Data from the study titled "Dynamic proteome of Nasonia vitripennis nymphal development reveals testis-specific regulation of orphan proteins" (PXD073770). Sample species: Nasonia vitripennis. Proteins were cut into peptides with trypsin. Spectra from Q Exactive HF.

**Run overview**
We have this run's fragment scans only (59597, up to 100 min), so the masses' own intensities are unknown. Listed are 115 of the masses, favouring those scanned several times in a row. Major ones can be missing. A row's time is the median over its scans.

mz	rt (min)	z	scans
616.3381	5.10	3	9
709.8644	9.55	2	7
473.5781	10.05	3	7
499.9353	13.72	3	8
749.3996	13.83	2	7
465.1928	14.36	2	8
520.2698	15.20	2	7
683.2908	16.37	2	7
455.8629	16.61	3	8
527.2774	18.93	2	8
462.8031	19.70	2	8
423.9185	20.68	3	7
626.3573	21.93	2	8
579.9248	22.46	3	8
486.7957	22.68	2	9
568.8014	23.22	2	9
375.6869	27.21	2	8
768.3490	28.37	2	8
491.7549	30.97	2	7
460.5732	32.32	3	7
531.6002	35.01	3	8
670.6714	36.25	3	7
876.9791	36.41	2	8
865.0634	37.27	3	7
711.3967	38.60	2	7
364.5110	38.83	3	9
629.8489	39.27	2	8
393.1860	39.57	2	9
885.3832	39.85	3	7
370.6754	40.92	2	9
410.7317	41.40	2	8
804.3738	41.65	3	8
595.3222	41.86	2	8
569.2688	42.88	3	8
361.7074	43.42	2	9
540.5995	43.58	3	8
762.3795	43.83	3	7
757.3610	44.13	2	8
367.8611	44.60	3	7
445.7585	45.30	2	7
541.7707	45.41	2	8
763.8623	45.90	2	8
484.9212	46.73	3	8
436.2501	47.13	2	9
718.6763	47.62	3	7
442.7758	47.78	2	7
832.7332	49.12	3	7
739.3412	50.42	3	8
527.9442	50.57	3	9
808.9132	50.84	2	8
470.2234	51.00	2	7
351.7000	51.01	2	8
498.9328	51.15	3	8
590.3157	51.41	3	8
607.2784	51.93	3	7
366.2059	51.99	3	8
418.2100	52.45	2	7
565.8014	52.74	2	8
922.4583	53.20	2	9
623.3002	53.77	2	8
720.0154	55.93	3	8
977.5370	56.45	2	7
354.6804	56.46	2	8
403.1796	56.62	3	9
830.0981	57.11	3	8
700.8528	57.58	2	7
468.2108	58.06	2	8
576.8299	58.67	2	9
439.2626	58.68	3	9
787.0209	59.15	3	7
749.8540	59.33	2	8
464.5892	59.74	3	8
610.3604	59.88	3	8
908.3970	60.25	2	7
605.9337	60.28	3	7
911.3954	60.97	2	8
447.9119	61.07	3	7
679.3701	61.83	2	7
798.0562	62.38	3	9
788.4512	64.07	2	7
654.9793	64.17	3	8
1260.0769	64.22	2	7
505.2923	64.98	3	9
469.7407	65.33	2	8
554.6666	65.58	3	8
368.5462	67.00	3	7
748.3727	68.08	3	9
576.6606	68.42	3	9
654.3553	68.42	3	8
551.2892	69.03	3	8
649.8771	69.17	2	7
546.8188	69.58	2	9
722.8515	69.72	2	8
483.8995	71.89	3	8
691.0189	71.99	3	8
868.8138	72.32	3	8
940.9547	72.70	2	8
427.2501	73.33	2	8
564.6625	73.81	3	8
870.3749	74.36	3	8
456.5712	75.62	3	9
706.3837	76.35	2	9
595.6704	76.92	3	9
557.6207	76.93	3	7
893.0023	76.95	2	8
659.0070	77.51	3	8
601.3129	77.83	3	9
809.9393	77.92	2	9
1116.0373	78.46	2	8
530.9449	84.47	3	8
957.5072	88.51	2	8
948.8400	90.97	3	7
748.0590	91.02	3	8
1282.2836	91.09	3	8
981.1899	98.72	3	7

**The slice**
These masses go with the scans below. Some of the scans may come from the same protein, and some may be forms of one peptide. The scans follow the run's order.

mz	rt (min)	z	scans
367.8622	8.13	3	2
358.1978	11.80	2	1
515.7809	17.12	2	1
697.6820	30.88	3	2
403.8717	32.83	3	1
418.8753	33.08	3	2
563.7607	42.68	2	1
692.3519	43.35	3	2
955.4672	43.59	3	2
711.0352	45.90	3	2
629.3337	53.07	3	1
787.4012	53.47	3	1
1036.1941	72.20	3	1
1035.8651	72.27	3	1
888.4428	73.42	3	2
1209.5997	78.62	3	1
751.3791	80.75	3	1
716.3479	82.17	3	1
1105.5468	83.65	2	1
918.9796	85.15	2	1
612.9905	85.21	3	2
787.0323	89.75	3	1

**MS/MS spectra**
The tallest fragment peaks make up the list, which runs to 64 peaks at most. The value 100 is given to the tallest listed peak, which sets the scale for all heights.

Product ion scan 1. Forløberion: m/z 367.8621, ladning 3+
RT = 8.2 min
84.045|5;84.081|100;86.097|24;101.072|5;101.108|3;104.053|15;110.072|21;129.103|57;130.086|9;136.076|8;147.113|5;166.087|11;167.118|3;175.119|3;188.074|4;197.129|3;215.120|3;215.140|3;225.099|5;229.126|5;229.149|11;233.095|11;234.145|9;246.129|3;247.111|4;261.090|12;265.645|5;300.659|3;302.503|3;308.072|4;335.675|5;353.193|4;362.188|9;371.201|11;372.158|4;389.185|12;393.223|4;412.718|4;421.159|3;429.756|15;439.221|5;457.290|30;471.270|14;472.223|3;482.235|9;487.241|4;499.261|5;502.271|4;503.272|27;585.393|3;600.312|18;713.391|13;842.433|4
Fragment ions: {"147.113": "y1", "234.145": "y2", "371.201": "y3", "499.261": "y4", "600.312": "y5", "300.659": "y5^2", "713.391": "y6", "842.433": "y7", "487.241": "y8^2", "389.185": "b3", "502.271": "b4", "129.103": "y1-H2O", "130.086": "y1-NH3", "353.193": "y3-H2O", "482.235": "y4-NH3", "412.718": "y7-H2O^2", "372.158": "b3-NH3", "101.108": "a1", "362.188": "precursor-NH3^3", "84.045": "Imm-E-H2O", "84.081": "Imm-K-NH3", "86.097": "Imm-L/I", "101.072": "Imm-Q", "104.053": "Imm-M", "110.072": "Imm-H"}
Plausible peptides:
1. KMEITQHSK (confidence 99%)
Protein: 60S ribosomal protein L37a (100118269, A0A7M7IUW2)

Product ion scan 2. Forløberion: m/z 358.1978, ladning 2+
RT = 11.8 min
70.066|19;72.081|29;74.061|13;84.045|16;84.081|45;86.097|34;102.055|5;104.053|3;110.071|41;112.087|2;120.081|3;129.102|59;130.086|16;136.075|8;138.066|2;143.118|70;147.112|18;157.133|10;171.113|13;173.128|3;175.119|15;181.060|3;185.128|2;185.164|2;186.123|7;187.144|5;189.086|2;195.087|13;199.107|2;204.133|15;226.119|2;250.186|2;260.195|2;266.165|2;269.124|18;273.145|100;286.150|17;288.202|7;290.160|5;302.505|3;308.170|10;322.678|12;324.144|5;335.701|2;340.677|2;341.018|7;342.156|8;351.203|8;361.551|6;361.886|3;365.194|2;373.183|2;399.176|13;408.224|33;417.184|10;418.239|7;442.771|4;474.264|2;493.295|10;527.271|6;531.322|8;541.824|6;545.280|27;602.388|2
Fragment ions: {"147.112": "y1", "204.133": "y2", "351.203": "y3", "408.224": "y4", "545.280": "y5", "273.145": "y5^2", "322.678": "y6^2", "171.113": "b2", "308.170": "b3", "365.194": "b4", "129.102": "y1-H2O", "130.086": "y1-NH3", "186.123": "y2-H2O", "290.160": "b3-H2O", "143.118": "a2", "195.087": "int(HG)", "342.156": "int(HGF)", "399.176": "int(HGFG)", "72.081": "Imm-V", "84.081": "Imm-K-NH3", "110.071": "Imm-H", "120.081": "Imm-F"}
Plausible peptides:
1. AVHGFGK (confidence 99%)
Protein: dihydropyrimidinase (A0A7M7H885)

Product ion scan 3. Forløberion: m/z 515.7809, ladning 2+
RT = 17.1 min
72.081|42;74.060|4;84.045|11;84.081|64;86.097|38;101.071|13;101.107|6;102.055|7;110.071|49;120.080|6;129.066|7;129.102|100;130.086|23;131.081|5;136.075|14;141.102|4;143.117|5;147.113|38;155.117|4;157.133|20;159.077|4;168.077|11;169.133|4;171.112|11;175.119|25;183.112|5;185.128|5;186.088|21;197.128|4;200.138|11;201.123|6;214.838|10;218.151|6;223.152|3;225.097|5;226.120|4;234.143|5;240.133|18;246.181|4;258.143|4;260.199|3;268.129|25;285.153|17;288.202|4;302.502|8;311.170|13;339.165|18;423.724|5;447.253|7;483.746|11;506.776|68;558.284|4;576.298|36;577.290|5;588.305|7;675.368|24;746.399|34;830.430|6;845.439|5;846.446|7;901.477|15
Fragment ions: {"147.113": "y1", "218.151": "y2", "447.253": "y4", "576.298": "y5", "675.368": "y6", "746.399": "y7", "186.088": "b2", "285.153": "b3", "129.102": "y1-H2O", "130.086": "y1-NH3", "200.138": "y2-H2O", "201.123": "y2-NH3", "558.284": "y5-H2O", "168.077": "b2-H2O", "268.129": "b3-NH3", "339.165": "b4-NH3", "101.071": "a1", "506.776": "precursor-H2O^2", "143.117": "int(VA-CO)", "171.112": "int(VA)", "72.081": "Imm-V", "74.060": "Imm-T", "84.045": "Imm-E-H2O", "84.081": "Imm-K-NH3", "101.107": "Imm-K", "102.055": "Imm-E"}
Plausible peptides:
1. QGVAVETQAK (confidence 99%)
Protein: HTH cro/C1-type domain-containing protein (100116799, A0A7M7G6V0)

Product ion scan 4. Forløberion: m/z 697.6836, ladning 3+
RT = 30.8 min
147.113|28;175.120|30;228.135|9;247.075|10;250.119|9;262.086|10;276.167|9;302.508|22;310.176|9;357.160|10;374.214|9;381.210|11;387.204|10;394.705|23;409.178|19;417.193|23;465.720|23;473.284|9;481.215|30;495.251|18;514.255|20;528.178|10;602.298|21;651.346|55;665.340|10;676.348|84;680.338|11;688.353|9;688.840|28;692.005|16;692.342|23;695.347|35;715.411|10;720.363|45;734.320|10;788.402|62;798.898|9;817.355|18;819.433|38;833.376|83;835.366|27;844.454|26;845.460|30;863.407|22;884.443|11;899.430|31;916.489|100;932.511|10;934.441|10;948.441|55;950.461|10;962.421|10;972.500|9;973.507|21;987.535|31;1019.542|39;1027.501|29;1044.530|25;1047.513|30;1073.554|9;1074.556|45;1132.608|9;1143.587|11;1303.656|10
Fragment ions: {"147.113": "y1", "381.210": "y3", "495.251": "y4", "651.346": "y6", "788.402": "y7", "394.705": "y7^2", "1044.530": "y9", "1143.587": "y10", "387.204": "b3", "734.320": "b6", "835.366": "b7", "948.441": "b8", "1047.513": "b9", "1303.656": "b11", "798.898": "b14^2", "899.430": "b16^2", "1027.501": "y9-NH3", "514.255": "y9-NH3^2", "817.355": "b7-H2O", "409.178": "b7-H2O^2", "884.443": "b8-CH4SO", "465.720": "b8-H2O^2", "676.348": "precursor-CH4SO^3", "692.005": "precursor-NH3^3", "692.342": "precursor-NH3^3 13C"}
Plausible peptides:
1. TREEM(+15.99)ATLVQQHGVNSFK (confidence 99%)
Protein: dihydropyrimidinase (A0A7M7H885)

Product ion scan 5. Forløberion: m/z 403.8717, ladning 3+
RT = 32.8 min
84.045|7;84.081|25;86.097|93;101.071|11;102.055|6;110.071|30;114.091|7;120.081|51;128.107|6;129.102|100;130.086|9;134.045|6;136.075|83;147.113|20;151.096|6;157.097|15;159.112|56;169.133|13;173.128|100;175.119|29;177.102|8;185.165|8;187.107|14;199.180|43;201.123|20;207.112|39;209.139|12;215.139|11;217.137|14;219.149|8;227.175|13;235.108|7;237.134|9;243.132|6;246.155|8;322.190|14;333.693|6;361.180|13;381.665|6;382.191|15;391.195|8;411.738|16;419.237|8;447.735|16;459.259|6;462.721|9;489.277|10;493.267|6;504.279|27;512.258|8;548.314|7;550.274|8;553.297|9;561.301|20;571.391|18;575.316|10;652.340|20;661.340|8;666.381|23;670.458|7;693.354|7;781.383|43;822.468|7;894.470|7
Fragment ions: {"175.119": "y1", "550.274": "y4", "462.721": "y7^2", "512.258": "y8^2", "187.107": "b2", "159.112": "a2", "84.081": "Imm-K-NH3"}
Plausible peptides:
1. SVVGVW(+31.99)SC(+57.02)KR (confidence 30%)
Protein: 60S ribosomal protein L37a (100118269, A0A7M7IUW2), if the peptide is right

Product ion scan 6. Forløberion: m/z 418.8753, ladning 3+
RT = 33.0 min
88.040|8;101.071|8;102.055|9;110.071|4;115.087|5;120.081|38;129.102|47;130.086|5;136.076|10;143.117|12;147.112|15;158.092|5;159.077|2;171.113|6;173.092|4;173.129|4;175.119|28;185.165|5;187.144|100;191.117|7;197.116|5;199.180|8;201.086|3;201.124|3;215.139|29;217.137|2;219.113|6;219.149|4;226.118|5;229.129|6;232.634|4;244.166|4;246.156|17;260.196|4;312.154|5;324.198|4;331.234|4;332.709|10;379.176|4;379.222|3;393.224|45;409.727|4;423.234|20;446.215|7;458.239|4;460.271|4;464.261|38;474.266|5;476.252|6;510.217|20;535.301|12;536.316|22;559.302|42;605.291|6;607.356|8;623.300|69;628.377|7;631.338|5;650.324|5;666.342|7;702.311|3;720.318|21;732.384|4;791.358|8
Fragment ions: {"175.119": "y1", "246.156": "y2", "393.224": "y3", "197.116": "y3^2", "464.261": "y4", "232.634": "y4^2", "535.301": "y5", "650.324": "y6", "476.252": "b4", "605.291": "b5", "720.318": "b6", "791.358": "b7", "158.092": "y1-NH3", "229.129": "y2-NH3", "458.239": "b4-H2O", "702.311": "b6-H2O", "88.040": "Imm-D", "102.055": "Imm-E", "120.081": "Imm-F"}
Plausible peptides:
1. KFAEEDAAFAR (confidence 99%)
Protein: dihydropyrimidinase (A0A7M7H885)

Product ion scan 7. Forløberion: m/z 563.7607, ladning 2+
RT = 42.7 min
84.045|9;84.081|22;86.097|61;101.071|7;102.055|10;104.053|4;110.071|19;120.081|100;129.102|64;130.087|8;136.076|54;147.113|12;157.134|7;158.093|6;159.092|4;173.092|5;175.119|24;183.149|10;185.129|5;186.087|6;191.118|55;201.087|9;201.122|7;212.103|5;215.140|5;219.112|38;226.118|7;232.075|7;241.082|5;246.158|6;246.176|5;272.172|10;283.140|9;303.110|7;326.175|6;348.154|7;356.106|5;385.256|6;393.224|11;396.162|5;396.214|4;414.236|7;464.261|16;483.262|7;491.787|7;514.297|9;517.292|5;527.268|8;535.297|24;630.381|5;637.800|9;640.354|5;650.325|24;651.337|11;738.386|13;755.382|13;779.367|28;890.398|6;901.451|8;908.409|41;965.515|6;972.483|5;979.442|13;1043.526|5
Against scan 6, this peptide measures about 128.10 Da lighter. The peaks in common include scan 6's y1, y2, y3, y4, y5 and y6. Moved by the same mass: scan 6's b4 to 348.154 (b3 here).
Fragment ions: {"175.119": "y1", "246.158": "y2", "393.224": "y3", "464.261": "y4", "535.297": "y5", "650.325": "y6", "779.367": "y7", "908.409": "y8", "979.442": "y9", "219.112": "b2", "348.154": "b3", "158.093": "y1-NH3", "890.398": "y8-H2O", "191.118": "a2", "173.092": "int(AE-CO)", "201.087": "int(AE)", "84.045": "Imm-E-H2O", "102.055": "Imm-E", "120.081": "Imm-F"}
Plausible peptides:
1. FAEEDAAFAR (confidence 99%)
Protein: dihydropyrimidinase (A0A7M7H885)

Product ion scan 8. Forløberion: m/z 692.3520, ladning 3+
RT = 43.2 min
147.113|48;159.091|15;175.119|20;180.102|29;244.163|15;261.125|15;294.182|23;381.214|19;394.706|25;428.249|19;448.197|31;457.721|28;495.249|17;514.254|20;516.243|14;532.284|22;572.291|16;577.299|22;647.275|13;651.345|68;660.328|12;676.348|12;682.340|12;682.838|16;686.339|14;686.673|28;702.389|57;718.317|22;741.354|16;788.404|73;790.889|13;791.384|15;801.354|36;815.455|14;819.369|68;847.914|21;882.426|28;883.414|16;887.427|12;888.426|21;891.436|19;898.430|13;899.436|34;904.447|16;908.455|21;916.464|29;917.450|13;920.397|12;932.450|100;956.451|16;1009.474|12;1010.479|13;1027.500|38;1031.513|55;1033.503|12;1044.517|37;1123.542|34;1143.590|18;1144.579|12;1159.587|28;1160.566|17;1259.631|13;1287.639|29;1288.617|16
Compared with scan 4, the neutral mass is about 15.99 Da lighter. The peaks in common include scan 4's y1, y3, y4, y6, y7, y7^2, y9 and y10. Shifted by that mass: scan 4's b6 to 718.317, b7 to 819.369, b8 to 932.450, b9 to 1031.513, b11 to 1287.639.
Fragment ions: {"147.113": "y1", "294.182": "y2", "381.214": "y3", "495.249": "y4", "651.345": "y6", "788.404": "y7", "394.706": "y7^2", "916.464": "y8", "1044.517": "y9", "1143.590": "y10", "572.291": "y10^2", "516.243": "b4", "647.275": "b5", "718.317": "b6", "819.369": "b7", "932.450": "b8", "1031.513": "b9", "1159.587": "b10", "1287.639": "b11", "741.354": "b13^2", "790.889": "b14^2", "847.914": "b15^2", "891.436": "b16^2", "577.299": "y5-NH3", "899.436": "y8-NH3", "1027.500": "y9-NH3", "514.254": "y9-NH3^2", "801.354": "b7-H2O", "457.721": "b8-H2O^2", "882.426": "b16-H2O^2", "956.451": "b17-NH3^2", "686.339": "precursor-H2O^3", "686.673": "precursor-NH3^3", "791.384": "b14^2 13C"}
Plausible peptides:
1. TREEMATLVQQHGVNSFK (confidence 99%)
Protein: dihydropyrimidinase (A0A7M7H885)

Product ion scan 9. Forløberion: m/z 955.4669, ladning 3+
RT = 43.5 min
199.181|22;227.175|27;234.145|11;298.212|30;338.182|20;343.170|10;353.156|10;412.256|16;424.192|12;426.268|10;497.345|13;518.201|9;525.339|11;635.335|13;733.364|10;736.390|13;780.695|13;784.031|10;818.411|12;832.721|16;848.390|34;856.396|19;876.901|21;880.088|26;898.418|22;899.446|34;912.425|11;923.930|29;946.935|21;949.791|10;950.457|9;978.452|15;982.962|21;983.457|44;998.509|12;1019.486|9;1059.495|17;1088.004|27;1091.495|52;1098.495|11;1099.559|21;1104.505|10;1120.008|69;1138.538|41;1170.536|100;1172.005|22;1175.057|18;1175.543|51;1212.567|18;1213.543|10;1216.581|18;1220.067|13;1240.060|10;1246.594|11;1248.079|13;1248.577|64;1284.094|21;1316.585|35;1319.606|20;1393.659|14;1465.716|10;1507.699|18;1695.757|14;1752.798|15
Fragment ions: {"978.452": "y17^2", "1091.495": "y19^2", "1120.008": "y20^2", "1170.536": "y21^2", "1220.067": "y22^2", "1248.577": "y23^2", "1284.094": "y24^2", "856.396": "y24^3", "1319.606": "y25^2", "227.175": "b2", "298.212": "b3", "426.268": "b5", "525.339": "b6", "1059.495": "y19-CH4SO^2", "1088.004": "y20-CH4SO^2", "1138.538": "y21-CH4SO^2", "1216.581": "y23-CH4SO^2", "1240.060": "y23-NH3^2", "199.181": "a2", "497.345": "a6", "949.791": "precursor-NH3^3"}
Plausible peptides:
1. LLAAGVTGPEGHEM(+15.99)SRPEEVEAEAVNR (confidence 90%)
Protein: dihydropyrimidinase (A0A7M7H885)

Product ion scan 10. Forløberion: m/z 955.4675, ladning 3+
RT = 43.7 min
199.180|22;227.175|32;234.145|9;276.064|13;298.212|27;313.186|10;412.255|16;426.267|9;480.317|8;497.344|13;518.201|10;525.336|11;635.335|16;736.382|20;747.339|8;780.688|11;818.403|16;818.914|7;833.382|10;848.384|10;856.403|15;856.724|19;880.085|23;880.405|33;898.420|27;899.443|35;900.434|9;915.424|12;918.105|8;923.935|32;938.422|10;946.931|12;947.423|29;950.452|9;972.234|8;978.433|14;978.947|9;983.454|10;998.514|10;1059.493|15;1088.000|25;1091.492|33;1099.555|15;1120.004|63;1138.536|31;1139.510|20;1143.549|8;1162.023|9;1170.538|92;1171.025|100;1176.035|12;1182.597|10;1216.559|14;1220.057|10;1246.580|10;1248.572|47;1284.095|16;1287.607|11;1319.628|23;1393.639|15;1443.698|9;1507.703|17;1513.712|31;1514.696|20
Same precursor as scan 9 and at about the same time. Shared peaks include scan 9's y17^2, y19^2, y20^2, y21^2, y22^2, y23^2, y24^2 and y25^2.
Fragment ions: {"978.433": "y17^2", "1091.492": "y19^2", "1120.004": "y20^2", "1170.538": "y21^2", "1220.057": "y22^2", "1248.572": "y23^2", "1284.095": "y24^2", "1319.628": "y25^2", "227.175": "b2", "298.212": "b3", "426.267": "b5", "525.336": "b6", "1059.493": "y19-CH4SO^2", "1088.000": "y20-CH4SO^2", "1162.023": "y21-NH3^2", "1287.607": "y25-CH4SO^2", "199.180": "a2", "497.344": "a6", "313.186": "int(LAAG)"}
Plausible peptides:
1. LLAAGVTGPEGHEM(+15.99)SRPEEVEAEAVNR (confidence 90%)
Protein: dihydropyrimidinase (A0A7M7H885)

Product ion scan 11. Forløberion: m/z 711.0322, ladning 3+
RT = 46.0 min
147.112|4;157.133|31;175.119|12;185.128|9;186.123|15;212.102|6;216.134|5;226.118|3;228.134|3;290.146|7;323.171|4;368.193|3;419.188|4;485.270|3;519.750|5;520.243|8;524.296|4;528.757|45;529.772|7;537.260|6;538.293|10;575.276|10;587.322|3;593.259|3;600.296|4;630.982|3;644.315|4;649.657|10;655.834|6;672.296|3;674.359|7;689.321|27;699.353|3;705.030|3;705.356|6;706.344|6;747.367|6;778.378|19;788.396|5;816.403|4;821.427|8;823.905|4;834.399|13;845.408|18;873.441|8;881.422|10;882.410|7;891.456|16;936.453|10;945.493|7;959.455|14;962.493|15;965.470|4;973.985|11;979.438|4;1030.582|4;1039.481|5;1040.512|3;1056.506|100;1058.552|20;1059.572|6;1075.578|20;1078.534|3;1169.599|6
Fragment ions: {"175.119": "y1", "290.146": "y2", "419.188": "y3", "575.276": "y5", "689.321": "y6", "788.396": "y7", "845.408": "y8", "959.455": "y9", "1056.506": "y10", "528.757": "y10^2", "1169.599": "y11", "823.905": "y15^2", "881.422": "y16^2", "973.985": "y18^2", "649.657": "y18^3", "185.128": "b2", "485.270": "b5", "600.296": "b6", "747.367": "b7", "834.399": "b8", "962.493": "b9", "1075.578": "b10", "538.293": "b10^2", "672.296": "y6-NH3", "1039.481": "y10-NH3", "519.750": "y10-H2O^2", "520.243": "y10-NH3^2", "965.470": "y18-NH3^2", "1058.552": "b10-NH3", "157.133": "a2", "705.030": "precursor-H2O^3", "705.356": "precursor-NH3^3", "186.123": "int(GK)", "212.102": "int(PN)", "216.134": "int(SK)", "368.193": "int(PNGV)"}
Plausible peptides:
1. AIGKDDFSKIPNGVNGVEDR (confidence 99%)
Protein: dihydropyrimidinase (A0A7M7H885)
Probable co-eluting peptide: LTGRLETSSIHDFSAGVANR (3+), giving y6 587.322, y7 674.359, y8 821.427, y9 936.453, b9 945.493

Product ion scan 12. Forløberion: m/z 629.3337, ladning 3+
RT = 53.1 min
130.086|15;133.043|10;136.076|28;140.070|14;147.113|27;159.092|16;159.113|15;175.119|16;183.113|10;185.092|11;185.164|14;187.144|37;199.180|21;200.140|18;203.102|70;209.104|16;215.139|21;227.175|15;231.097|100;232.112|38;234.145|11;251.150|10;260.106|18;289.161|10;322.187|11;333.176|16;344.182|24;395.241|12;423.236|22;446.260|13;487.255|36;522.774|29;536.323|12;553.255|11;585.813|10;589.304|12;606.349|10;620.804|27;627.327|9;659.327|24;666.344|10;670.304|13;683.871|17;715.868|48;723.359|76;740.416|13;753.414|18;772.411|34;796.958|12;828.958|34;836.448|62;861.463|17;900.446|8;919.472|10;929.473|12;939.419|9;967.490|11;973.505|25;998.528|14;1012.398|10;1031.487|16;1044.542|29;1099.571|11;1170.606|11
Fragment ions: no assignments
Plausible peptides: no confident match

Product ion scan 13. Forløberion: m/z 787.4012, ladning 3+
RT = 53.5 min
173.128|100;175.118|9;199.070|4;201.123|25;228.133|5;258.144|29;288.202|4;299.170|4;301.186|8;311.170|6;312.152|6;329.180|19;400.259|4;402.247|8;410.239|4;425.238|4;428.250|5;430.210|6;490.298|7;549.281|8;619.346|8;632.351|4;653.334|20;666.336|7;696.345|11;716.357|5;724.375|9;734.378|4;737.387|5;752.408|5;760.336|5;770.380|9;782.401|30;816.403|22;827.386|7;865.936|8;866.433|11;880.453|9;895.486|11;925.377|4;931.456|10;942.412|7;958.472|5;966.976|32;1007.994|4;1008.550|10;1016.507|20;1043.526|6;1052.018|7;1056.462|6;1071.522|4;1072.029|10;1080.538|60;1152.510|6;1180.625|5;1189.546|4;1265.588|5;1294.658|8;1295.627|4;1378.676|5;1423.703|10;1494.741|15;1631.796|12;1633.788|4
Fragment ions: {"490.298": "y4", "782.401": "y6", "895.486": "y7", "1180.625": "y10", "1294.658": "y11", "1423.703": "y12", "1494.741": "y13", "1631.796": "y14", "816.403": "y14^2", "865.936": "y15^2", "931.456": "y16^2", "966.976": "y17^2", "1016.507": "y18^2", "1052.018": "y19^2", "1080.538": "y20^2", "201.123": "b2", "258.144": "b3", "329.180": "b4", "428.250": "b5", "1007.994": "y18-NH3^2", "1072.029": "y20-NH3^2", "311.170": "b4-H2O", "410.239": "b5-H2O", "173.128": "a2", "301.186": "a4", "228.133": "int(GAV)", "299.170": "int(GAVA)", "866.433": "y15^2 13C"}
Plausible peptides:
1. SLGAVAMVHAENGDLIYENTKK (confidence 99%)
Protein: dihydropyrimidinase (A0A7M7H885)

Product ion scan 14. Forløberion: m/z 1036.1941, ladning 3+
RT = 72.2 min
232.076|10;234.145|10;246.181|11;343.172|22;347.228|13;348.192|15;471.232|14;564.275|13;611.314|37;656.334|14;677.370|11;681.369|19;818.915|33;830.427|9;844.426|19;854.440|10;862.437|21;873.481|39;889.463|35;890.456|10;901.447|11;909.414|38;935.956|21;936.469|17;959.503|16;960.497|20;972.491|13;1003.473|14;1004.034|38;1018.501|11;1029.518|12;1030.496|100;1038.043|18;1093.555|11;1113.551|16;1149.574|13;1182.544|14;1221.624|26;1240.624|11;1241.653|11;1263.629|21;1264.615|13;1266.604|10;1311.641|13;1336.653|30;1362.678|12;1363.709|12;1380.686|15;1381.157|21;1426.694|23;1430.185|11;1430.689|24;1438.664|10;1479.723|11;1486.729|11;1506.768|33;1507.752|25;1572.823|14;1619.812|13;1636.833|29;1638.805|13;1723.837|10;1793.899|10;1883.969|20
Fragment ions: {"246.181": "y2", "1093.555": "y9", "1221.624": "y11", "611.314": "y11^2", "1336.653": "y12", "1506.768": "y14", "1619.812": "y15", "1793.899": "y17", "1038.043": "y20^2", "343.172": "b3", "471.232": "b5", "681.369": "b7", "844.426": "b8", "901.447": "b9", "1030.496": "b10", "564.275": "b11^2", "1240.624": "b12", "656.334": "b13^2", "1883.969": "b19", "1380.686": "b27^2", "1430.185": "b28^2", "1479.723": "b29^2", "1430.689": "y28-NH3^2", "1638.805": "b17-NH3", "1029.518": "precursor-H2O^3"}
Plausible peptides:
1. RADGAPIYGEPLASSLGIDGAEQYGRDVVK selected as M+2 (confidence 99%)
Protein: dihydropyrimidinase (A0A7M7H885)

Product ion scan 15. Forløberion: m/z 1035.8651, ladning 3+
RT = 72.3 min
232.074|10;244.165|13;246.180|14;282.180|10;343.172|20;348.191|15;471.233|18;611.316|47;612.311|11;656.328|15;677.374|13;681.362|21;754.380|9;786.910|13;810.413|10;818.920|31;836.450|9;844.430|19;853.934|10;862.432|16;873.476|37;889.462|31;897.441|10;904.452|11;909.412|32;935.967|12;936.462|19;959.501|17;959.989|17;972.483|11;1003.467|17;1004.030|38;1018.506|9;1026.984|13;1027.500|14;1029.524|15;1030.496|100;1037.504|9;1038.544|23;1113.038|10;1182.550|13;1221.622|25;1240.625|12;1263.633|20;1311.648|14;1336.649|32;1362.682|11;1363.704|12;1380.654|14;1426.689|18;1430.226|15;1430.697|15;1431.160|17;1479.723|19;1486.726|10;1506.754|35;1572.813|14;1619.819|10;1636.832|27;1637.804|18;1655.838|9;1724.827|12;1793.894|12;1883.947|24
Fragment ions: {"246.180": "y2", "836.450": "y7", "1221.622": "y11", "611.316": "y11^2", "1336.649": "y12", "1506.754": "y14", "1619.819": "y15", "810.413": "y15^2", "853.934": "y16^2", "1793.894": "y17", "897.441": "y17^2", "343.172": "b3", "471.233": "b5", "681.362": "b7", "844.430": "b8", "1030.496": "b10", "1240.625": "b12", "1311.648": "b13", "656.328": "b13^2", "1655.838": "b17", "1883.947": "b19", "1380.654": "b27^2", "1430.226": "b28^2", "1479.723": "b29^2", "1430.697": "y28-NH3^2", "612.311": "b12-NH3^2", "1637.804": "b17-H2O", "1029.524": "precursor-H2O^3", "282.180": "int(API)"}
Plausible peptides:
1. RADGAPIYGEPLASSLGIDGAEQYGRDVVK selected as M+1 (confidence 99%)
Protein: dihydropyrimidinase (A0A7M7H885)

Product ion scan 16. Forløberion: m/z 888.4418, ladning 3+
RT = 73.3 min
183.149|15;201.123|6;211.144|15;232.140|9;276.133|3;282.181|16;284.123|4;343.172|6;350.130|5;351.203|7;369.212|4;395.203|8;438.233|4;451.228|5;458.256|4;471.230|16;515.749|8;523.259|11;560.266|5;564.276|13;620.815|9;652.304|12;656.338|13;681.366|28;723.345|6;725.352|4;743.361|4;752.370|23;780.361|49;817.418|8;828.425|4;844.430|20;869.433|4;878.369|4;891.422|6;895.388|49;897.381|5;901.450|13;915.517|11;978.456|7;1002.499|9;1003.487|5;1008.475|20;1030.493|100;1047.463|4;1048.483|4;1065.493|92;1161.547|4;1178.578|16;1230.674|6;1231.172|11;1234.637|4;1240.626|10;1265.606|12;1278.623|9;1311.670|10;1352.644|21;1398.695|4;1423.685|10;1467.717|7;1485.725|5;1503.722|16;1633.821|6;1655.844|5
Fragment ions: {"232.140": "y2", "395.203": "y3", "523.259": "y4", "652.304": "y5", "723.345": "y6", "780.361": "y7", "895.388": "y8", "1008.475": "y9", "1065.493": "y10", "1178.578": "y11", "1265.606": "y12", "1352.644": "y13", "1423.685": "y14", "1633.821": "y16", "817.418": "y16^2", "343.172": "b3", "471.230": "b5", "681.366": "b7", "844.430": "b8", "901.450": "b9", "451.228": "b9^2", "1030.493": "b10", "515.749": "b10^2", "564.276": "b11^2", "1240.626": "b12", "620.815": "b12^2", "1311.670": "b13", "656.338": "b13^2", "1398.695": "b14", "1485.725": "b15", "743.361": "b15^2", "1655.844": "b17", "828.425": "b17^2", "878.369": "y8-NH3", "1161.547": "y11-NH3", "276.133": "b6-NH3^2", "1467.717": "b15-H2O", "1002.499": "a10", "183.149": "int(PI-CO)", "201.123": "int(SL)", "211.144": "int(PI)", "282.181": "int(API)", "284.123": "int(GEP)", "369.212": "int(PLAS)", "560.266": "int(PIYGE)"}
Plausible peptides:
1. RADGAPIYGEPLASSLGIDGAEQYGR (confidence 99%)
Protein: dihydropyrimidinase (A0A7M7H885)

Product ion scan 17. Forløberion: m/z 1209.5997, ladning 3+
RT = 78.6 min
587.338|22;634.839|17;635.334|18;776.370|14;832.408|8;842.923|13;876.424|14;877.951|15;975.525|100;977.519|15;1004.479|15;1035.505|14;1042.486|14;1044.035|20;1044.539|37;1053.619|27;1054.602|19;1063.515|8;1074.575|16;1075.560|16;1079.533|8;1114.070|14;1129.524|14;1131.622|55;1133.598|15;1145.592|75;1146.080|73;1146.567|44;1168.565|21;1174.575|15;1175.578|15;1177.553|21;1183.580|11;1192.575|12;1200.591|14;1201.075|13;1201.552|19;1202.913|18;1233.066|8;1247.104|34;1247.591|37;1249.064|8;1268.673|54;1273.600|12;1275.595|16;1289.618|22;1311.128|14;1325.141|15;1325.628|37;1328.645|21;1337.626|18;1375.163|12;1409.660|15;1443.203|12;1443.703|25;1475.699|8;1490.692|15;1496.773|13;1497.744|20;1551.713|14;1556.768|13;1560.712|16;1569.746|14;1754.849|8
Fragment ions: {"975.525": "y9", "1074.575": "y10", "1131.622": "y11", "1268.673": "y12", "634.839": "y12^2", "1496.773": "y14", "842.923": "y16^2", "1168.565": "y21^2", "1275.595": "y23^2", "1311.128": "y24^2", "1375.163": "y25^2", "1443.703": "y26^2", "876.424": "b8", "1004.479": "b9", "1174.575": "b11", "1289.618": "b12", "1551.713": "b14", "776.370": "b14^2", "1129.524": "b20^2", "1247.591": "b22^2", "1325.628": "b24^2", "1569.746": "b28^2", "1560.712": "b28-H2O^2", "1202.913": "precursor-H2O^3", "1175.578": "b11 13C"}
Plausible peptides:
1. TISAQTHHQAVDFN(+0.98)IFEGMEVHGVPEYVVVGGR selected as M+2 (confidence 85%)
Protein: dihydropyrimidinase (A0A7M7H885)

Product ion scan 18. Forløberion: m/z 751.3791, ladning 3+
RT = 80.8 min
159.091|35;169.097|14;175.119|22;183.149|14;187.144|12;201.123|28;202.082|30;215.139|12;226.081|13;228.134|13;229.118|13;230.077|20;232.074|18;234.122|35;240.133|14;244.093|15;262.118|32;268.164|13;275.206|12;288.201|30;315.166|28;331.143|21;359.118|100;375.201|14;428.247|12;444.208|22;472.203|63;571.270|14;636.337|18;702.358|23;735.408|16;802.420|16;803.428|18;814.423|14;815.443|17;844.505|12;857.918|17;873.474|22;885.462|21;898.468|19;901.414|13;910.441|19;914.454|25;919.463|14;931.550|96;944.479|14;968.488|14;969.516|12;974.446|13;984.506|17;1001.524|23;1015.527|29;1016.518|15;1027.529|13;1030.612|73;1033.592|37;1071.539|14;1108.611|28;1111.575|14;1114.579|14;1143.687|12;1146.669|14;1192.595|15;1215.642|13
Fragment ions: {"636.337": "y6", "735.408": "y7", "898.468": "y8", "1108.611": "y10", "232.074": "b2", "331.143": "b3", "984.506": "b9"}
Plausible peptides:
1. AC(+57.02)VIANQLNC(+57.02)PLYVTAVMSK (confidence 90%)
Protein: dihydropyrimidinase (A0A7M7H885)

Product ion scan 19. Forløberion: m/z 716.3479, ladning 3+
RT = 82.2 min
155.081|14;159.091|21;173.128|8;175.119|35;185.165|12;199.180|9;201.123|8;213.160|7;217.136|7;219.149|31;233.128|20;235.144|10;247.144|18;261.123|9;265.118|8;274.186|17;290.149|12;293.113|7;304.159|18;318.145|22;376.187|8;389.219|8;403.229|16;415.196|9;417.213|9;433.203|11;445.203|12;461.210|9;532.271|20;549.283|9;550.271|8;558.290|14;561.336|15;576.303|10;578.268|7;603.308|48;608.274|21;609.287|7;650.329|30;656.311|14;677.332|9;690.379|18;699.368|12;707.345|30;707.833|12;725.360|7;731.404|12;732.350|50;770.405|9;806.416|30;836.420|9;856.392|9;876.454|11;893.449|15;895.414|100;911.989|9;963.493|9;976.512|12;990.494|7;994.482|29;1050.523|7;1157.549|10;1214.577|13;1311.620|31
Fragment ions: {"175.119": "y1", "304.159": "y2", "433.203": "y3", "532.271": "y4", "603.308": "y5", "732.350": "y6", "895.414": "y7", "994.482": "y8", "1157.549": "y9", "1214.577": "y10", "1311.620": "y11", "656.311": "y11^2", "247.144": "b2", "376.187": "b3", "576.303": "b5", "836.420": "b7", "990.494": "b9", "415.196": "y3-H2O", "445.203": "b4-H2O", "558.290": "b5-H2O", "219.149": "a2", "155.081": "int(PG)", "173.128": "int(SL-CO)", "201.123": "int(SL)", "233.128": "int(PY-CO)", "261.123": "int(PY)", "265.118": "int(YE-CO)", "293.113": "int(YE)", "318.145": "int(YPG)", "417.213": "int(PGYV)", "677.332": "int(PYPGYV)"}
Plausible peptides:
1. FVESLPYPGYVYEAVEER (confidence 99%)
Protein: dihydropyrimidinase (A0A7M7H885)

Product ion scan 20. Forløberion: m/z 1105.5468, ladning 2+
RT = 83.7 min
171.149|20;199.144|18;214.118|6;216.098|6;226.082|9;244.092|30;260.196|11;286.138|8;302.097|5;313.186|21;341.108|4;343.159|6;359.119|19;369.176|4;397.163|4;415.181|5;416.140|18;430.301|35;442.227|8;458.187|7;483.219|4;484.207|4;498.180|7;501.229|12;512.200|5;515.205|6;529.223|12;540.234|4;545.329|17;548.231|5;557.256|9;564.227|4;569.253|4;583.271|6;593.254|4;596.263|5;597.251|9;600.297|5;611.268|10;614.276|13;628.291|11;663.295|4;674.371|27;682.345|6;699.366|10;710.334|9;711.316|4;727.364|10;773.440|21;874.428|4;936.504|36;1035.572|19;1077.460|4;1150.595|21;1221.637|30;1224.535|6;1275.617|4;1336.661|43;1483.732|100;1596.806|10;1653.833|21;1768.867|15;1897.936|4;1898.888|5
Fragment ions: {"260.196": "y2", "430.301": "y4", "545.329": "y5", "674.371": "y6", "773.440": "y7", "936.504": "y8", "1035.572": "y9", "1150.595": "y10", "1221.637": "y11", "1336.661": "y12", "1483.732": "y13", "1596.806": "y14", "1653.833": "y15", "1768.867": "y16", "199.144": "b2", "313.186": "b3", "442.227": "b4", "557.256": "b5", "614.276": "b6", "727.364": "b7", "874.428": "b8", "540.234": "b5-NH3", "596.263": "b6-H2O", "597.251": "b6-NH3", "710.334": "b7-NH3", "171.149": "a2", "699.366": "a7", "214.118": "int(VN)", "216.098": "int(NE-CO)", "226.082": "int(NE-H2O)", "244.092": "int(NE)", "286.138": "int(DGI)", "302.097": "int(EDG)", "341.108": "int(NED-H2O)", "343.159": "int(VNE)", "359.119": "int(NED)", "415.181": "int(EDGI)", "416.140": "int(NEDG)", "458.187": "int(VNED)"}
Plausible peptides:
1. VVNEDGIFDADVYVEDGIIK (confidence 99%)
Protein: dihydropyrimidinase (A0A7M7H885)

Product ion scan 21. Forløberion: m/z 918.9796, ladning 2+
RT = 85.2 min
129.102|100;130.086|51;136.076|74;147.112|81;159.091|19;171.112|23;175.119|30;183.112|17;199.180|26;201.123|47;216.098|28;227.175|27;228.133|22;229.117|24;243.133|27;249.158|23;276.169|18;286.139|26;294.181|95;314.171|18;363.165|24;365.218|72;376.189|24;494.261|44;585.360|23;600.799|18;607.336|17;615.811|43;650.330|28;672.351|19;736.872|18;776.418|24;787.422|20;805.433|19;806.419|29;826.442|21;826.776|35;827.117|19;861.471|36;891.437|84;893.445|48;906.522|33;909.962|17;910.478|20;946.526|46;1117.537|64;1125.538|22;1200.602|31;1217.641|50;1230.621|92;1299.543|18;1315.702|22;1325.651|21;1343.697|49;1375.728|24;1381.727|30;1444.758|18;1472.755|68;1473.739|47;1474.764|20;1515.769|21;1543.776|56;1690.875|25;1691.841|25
Fragment ions: {"147.112": "y1", "294.181": "y2", "365.218": "y3", "494.261": "y4", "607.336": "y5", "946.526": "y8", "1217.641": "y10", "861.471": "y14^2", "229.117": "b2", "376.189": "b3", "776.418": "b6", "891.437": "b7", "1117.537": "b9", "1230.621": "b10", "615.811": "b10^2", "1343.697": "b11", "672.351": "b11^2", "1472.755": "b12", "736.872": "b12^2", "1543.776": "b13", "1690.875": "b14", "129.102": "y1-H2O", "130.086": "y1-NH3", "276.169": "y2-H2O", "1200.602": "y10-NH3", "1444.758": "y12-NH3", "201.123": "a2", "1315.702": "a11", "909.962": "precursor-H2O^2", "910.478": "precursor-NH3^2", "199.180": "int(LI-CO)", "227.175": "int(LI)", "243.133": "int(EL)", "314.171": "int(IEA)"}
Plausible peptides:
1. DLFMLRDPELIEAFK (confidence 99%)
Protein: dihydropyrimidinase (A0A7M7H885)

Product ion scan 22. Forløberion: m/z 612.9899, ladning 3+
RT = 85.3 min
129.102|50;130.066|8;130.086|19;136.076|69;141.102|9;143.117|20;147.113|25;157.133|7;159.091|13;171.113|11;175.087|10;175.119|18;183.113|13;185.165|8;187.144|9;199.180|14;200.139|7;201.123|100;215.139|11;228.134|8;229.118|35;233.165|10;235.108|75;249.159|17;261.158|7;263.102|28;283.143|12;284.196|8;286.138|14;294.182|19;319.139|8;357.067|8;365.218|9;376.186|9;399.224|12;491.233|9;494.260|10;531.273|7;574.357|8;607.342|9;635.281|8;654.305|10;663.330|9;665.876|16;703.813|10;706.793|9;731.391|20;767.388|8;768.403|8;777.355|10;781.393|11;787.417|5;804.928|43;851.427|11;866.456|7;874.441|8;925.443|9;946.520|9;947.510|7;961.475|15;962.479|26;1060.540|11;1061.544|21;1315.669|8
Same neutral mass as scan 21, at another charge and at about the same time. Shared peaks include that scan's b2, b3, y1, y2, y3, y4, y5 and y8.
Fragment ions: {"147.113": "y1", "294.182": "y2", "365.218": "y3", "183.113": "y3^2", "494.260": "y4", "607.342": "y5", "946.520": "y8", "1061.544": "y9", "531.273": "y9^2", "665.876": "y11^2", "731.391": "y12^2", "804.928": "y13^2", "229.118": "b2", "376.186": "b3", "129.102": "y1-H2O", "130.086": "y1-NH3", "201.123": "a2"}
Plausible peptides:
1. DLFMLRDPELIEAFK (confidence 99%)
Protein: dihydropyrimidinase (A0A7M7H885)

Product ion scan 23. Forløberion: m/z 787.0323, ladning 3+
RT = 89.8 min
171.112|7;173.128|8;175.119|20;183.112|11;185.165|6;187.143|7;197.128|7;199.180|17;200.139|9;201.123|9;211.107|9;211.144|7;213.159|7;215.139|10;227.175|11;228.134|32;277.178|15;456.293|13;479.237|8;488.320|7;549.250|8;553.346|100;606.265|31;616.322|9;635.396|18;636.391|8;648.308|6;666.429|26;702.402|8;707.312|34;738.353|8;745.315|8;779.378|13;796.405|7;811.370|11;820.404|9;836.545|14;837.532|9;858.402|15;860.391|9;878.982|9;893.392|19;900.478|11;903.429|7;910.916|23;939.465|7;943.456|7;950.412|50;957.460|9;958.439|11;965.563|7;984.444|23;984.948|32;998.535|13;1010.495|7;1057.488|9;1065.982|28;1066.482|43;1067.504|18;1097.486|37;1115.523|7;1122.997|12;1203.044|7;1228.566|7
Fragment ions: no assignments
Plausible peptides: unknown

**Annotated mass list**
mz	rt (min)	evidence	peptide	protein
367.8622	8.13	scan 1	KMEITQHSK	60S ribosomal protein L37a (A0A7M7IUW2)
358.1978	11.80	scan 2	AVHGFGK	dihydropyrimidinase (A0A7M7H885)
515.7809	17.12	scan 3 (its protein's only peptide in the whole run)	QGVAVETQAK	HTH cro/C1-type domain-containing protein (A0A7M7G6V0) (rests on one peptide)
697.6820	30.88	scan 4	TREEM(+15.99)ATLVQQHGVNSFK	dihydropyrimidinase (A0A7M7H885)
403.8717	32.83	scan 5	SVVGVW(+31.99)SC(+57.02)KR (only a guess)	60S ribosomal protein L37a (A0A7M7IUW2), if the peptide is right
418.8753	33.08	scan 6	KFAEEDAAFAR	dihydropyrimidinase (A0A7M7H885)
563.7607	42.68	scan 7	FAEEDAAFAR	dihydropyrimidinase (A0A7M7H885)
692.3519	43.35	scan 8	TREEMATLVQQHGVNSFK	dihydropyrimidinase (A0A7M7H885)
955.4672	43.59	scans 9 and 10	LLAAGVTGPEGHEM(+15.99)SRPEEVEAEAVNR	dihydropyrimidinase (A0A7M7H885)
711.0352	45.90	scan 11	AIGKDDFSKIPNGVNGVEDR	dihydropyrimidinase (A0A7M7H885)
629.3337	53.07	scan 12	unknown	-
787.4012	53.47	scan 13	SLGAVAMVHAENGDLIYENTKK	dihydropyrimidinase (A0A7M7H885)
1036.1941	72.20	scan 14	RADGAPIYGEPLASSLGIDGAEQYGRDVVK selected as M+2	dihydropyrimidinase (A0A7M7H885)
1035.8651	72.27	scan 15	RADGAPIYGEPLASSLGIDGAEQYGRDVVK selected as M+1	dihydropyrimidinase (A0A7M7H885)
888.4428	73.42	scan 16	RADGAPIYGEPLASSLGIDGAEQYGR	dihydropyrimidinase (A0A7M7H885)
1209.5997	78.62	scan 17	TISAQTHHQAVDFN(+0.98)IFEGMEVHGVPEYVVVGGR selected as M+2	dihydropyrimidinase (A0A7M7H885)
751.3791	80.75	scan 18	AC(+57.02)VIANQLNC(+57.02)PLYVTAVMSK	dihydropyrimidinase (A0A7M7H885)
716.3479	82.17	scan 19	FVESLPYPGYVYEAVEER	dihydropyrimidinase (A0A7M7H885)
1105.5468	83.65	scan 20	VVNEDGIFDADVYVEDGIIK	dihydropyrimidinase (A0A7M7H885)
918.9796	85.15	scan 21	DLFMLRDPELIEAFK	dihydropyrimidinase (A0A7M7H885)
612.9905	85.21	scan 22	DLFMLRDPELIEAFK	dihydropyrimidinase (A0A7M7H885)
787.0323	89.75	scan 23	unknown	-

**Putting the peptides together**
- Scans 2, 4, 6, 7, 8, 9, 10, 11, 13, 14, 15, 16, 17, 18, 19, 20, 21 and 22: 14 peptides of dihydropyrimidinase (A0A7M7H885). These scans cover residues 26-45, 151-168, 175-189, 193-261, 271-300, 345-364, 422-454, 464-488 and 504-514 of its 613 residues.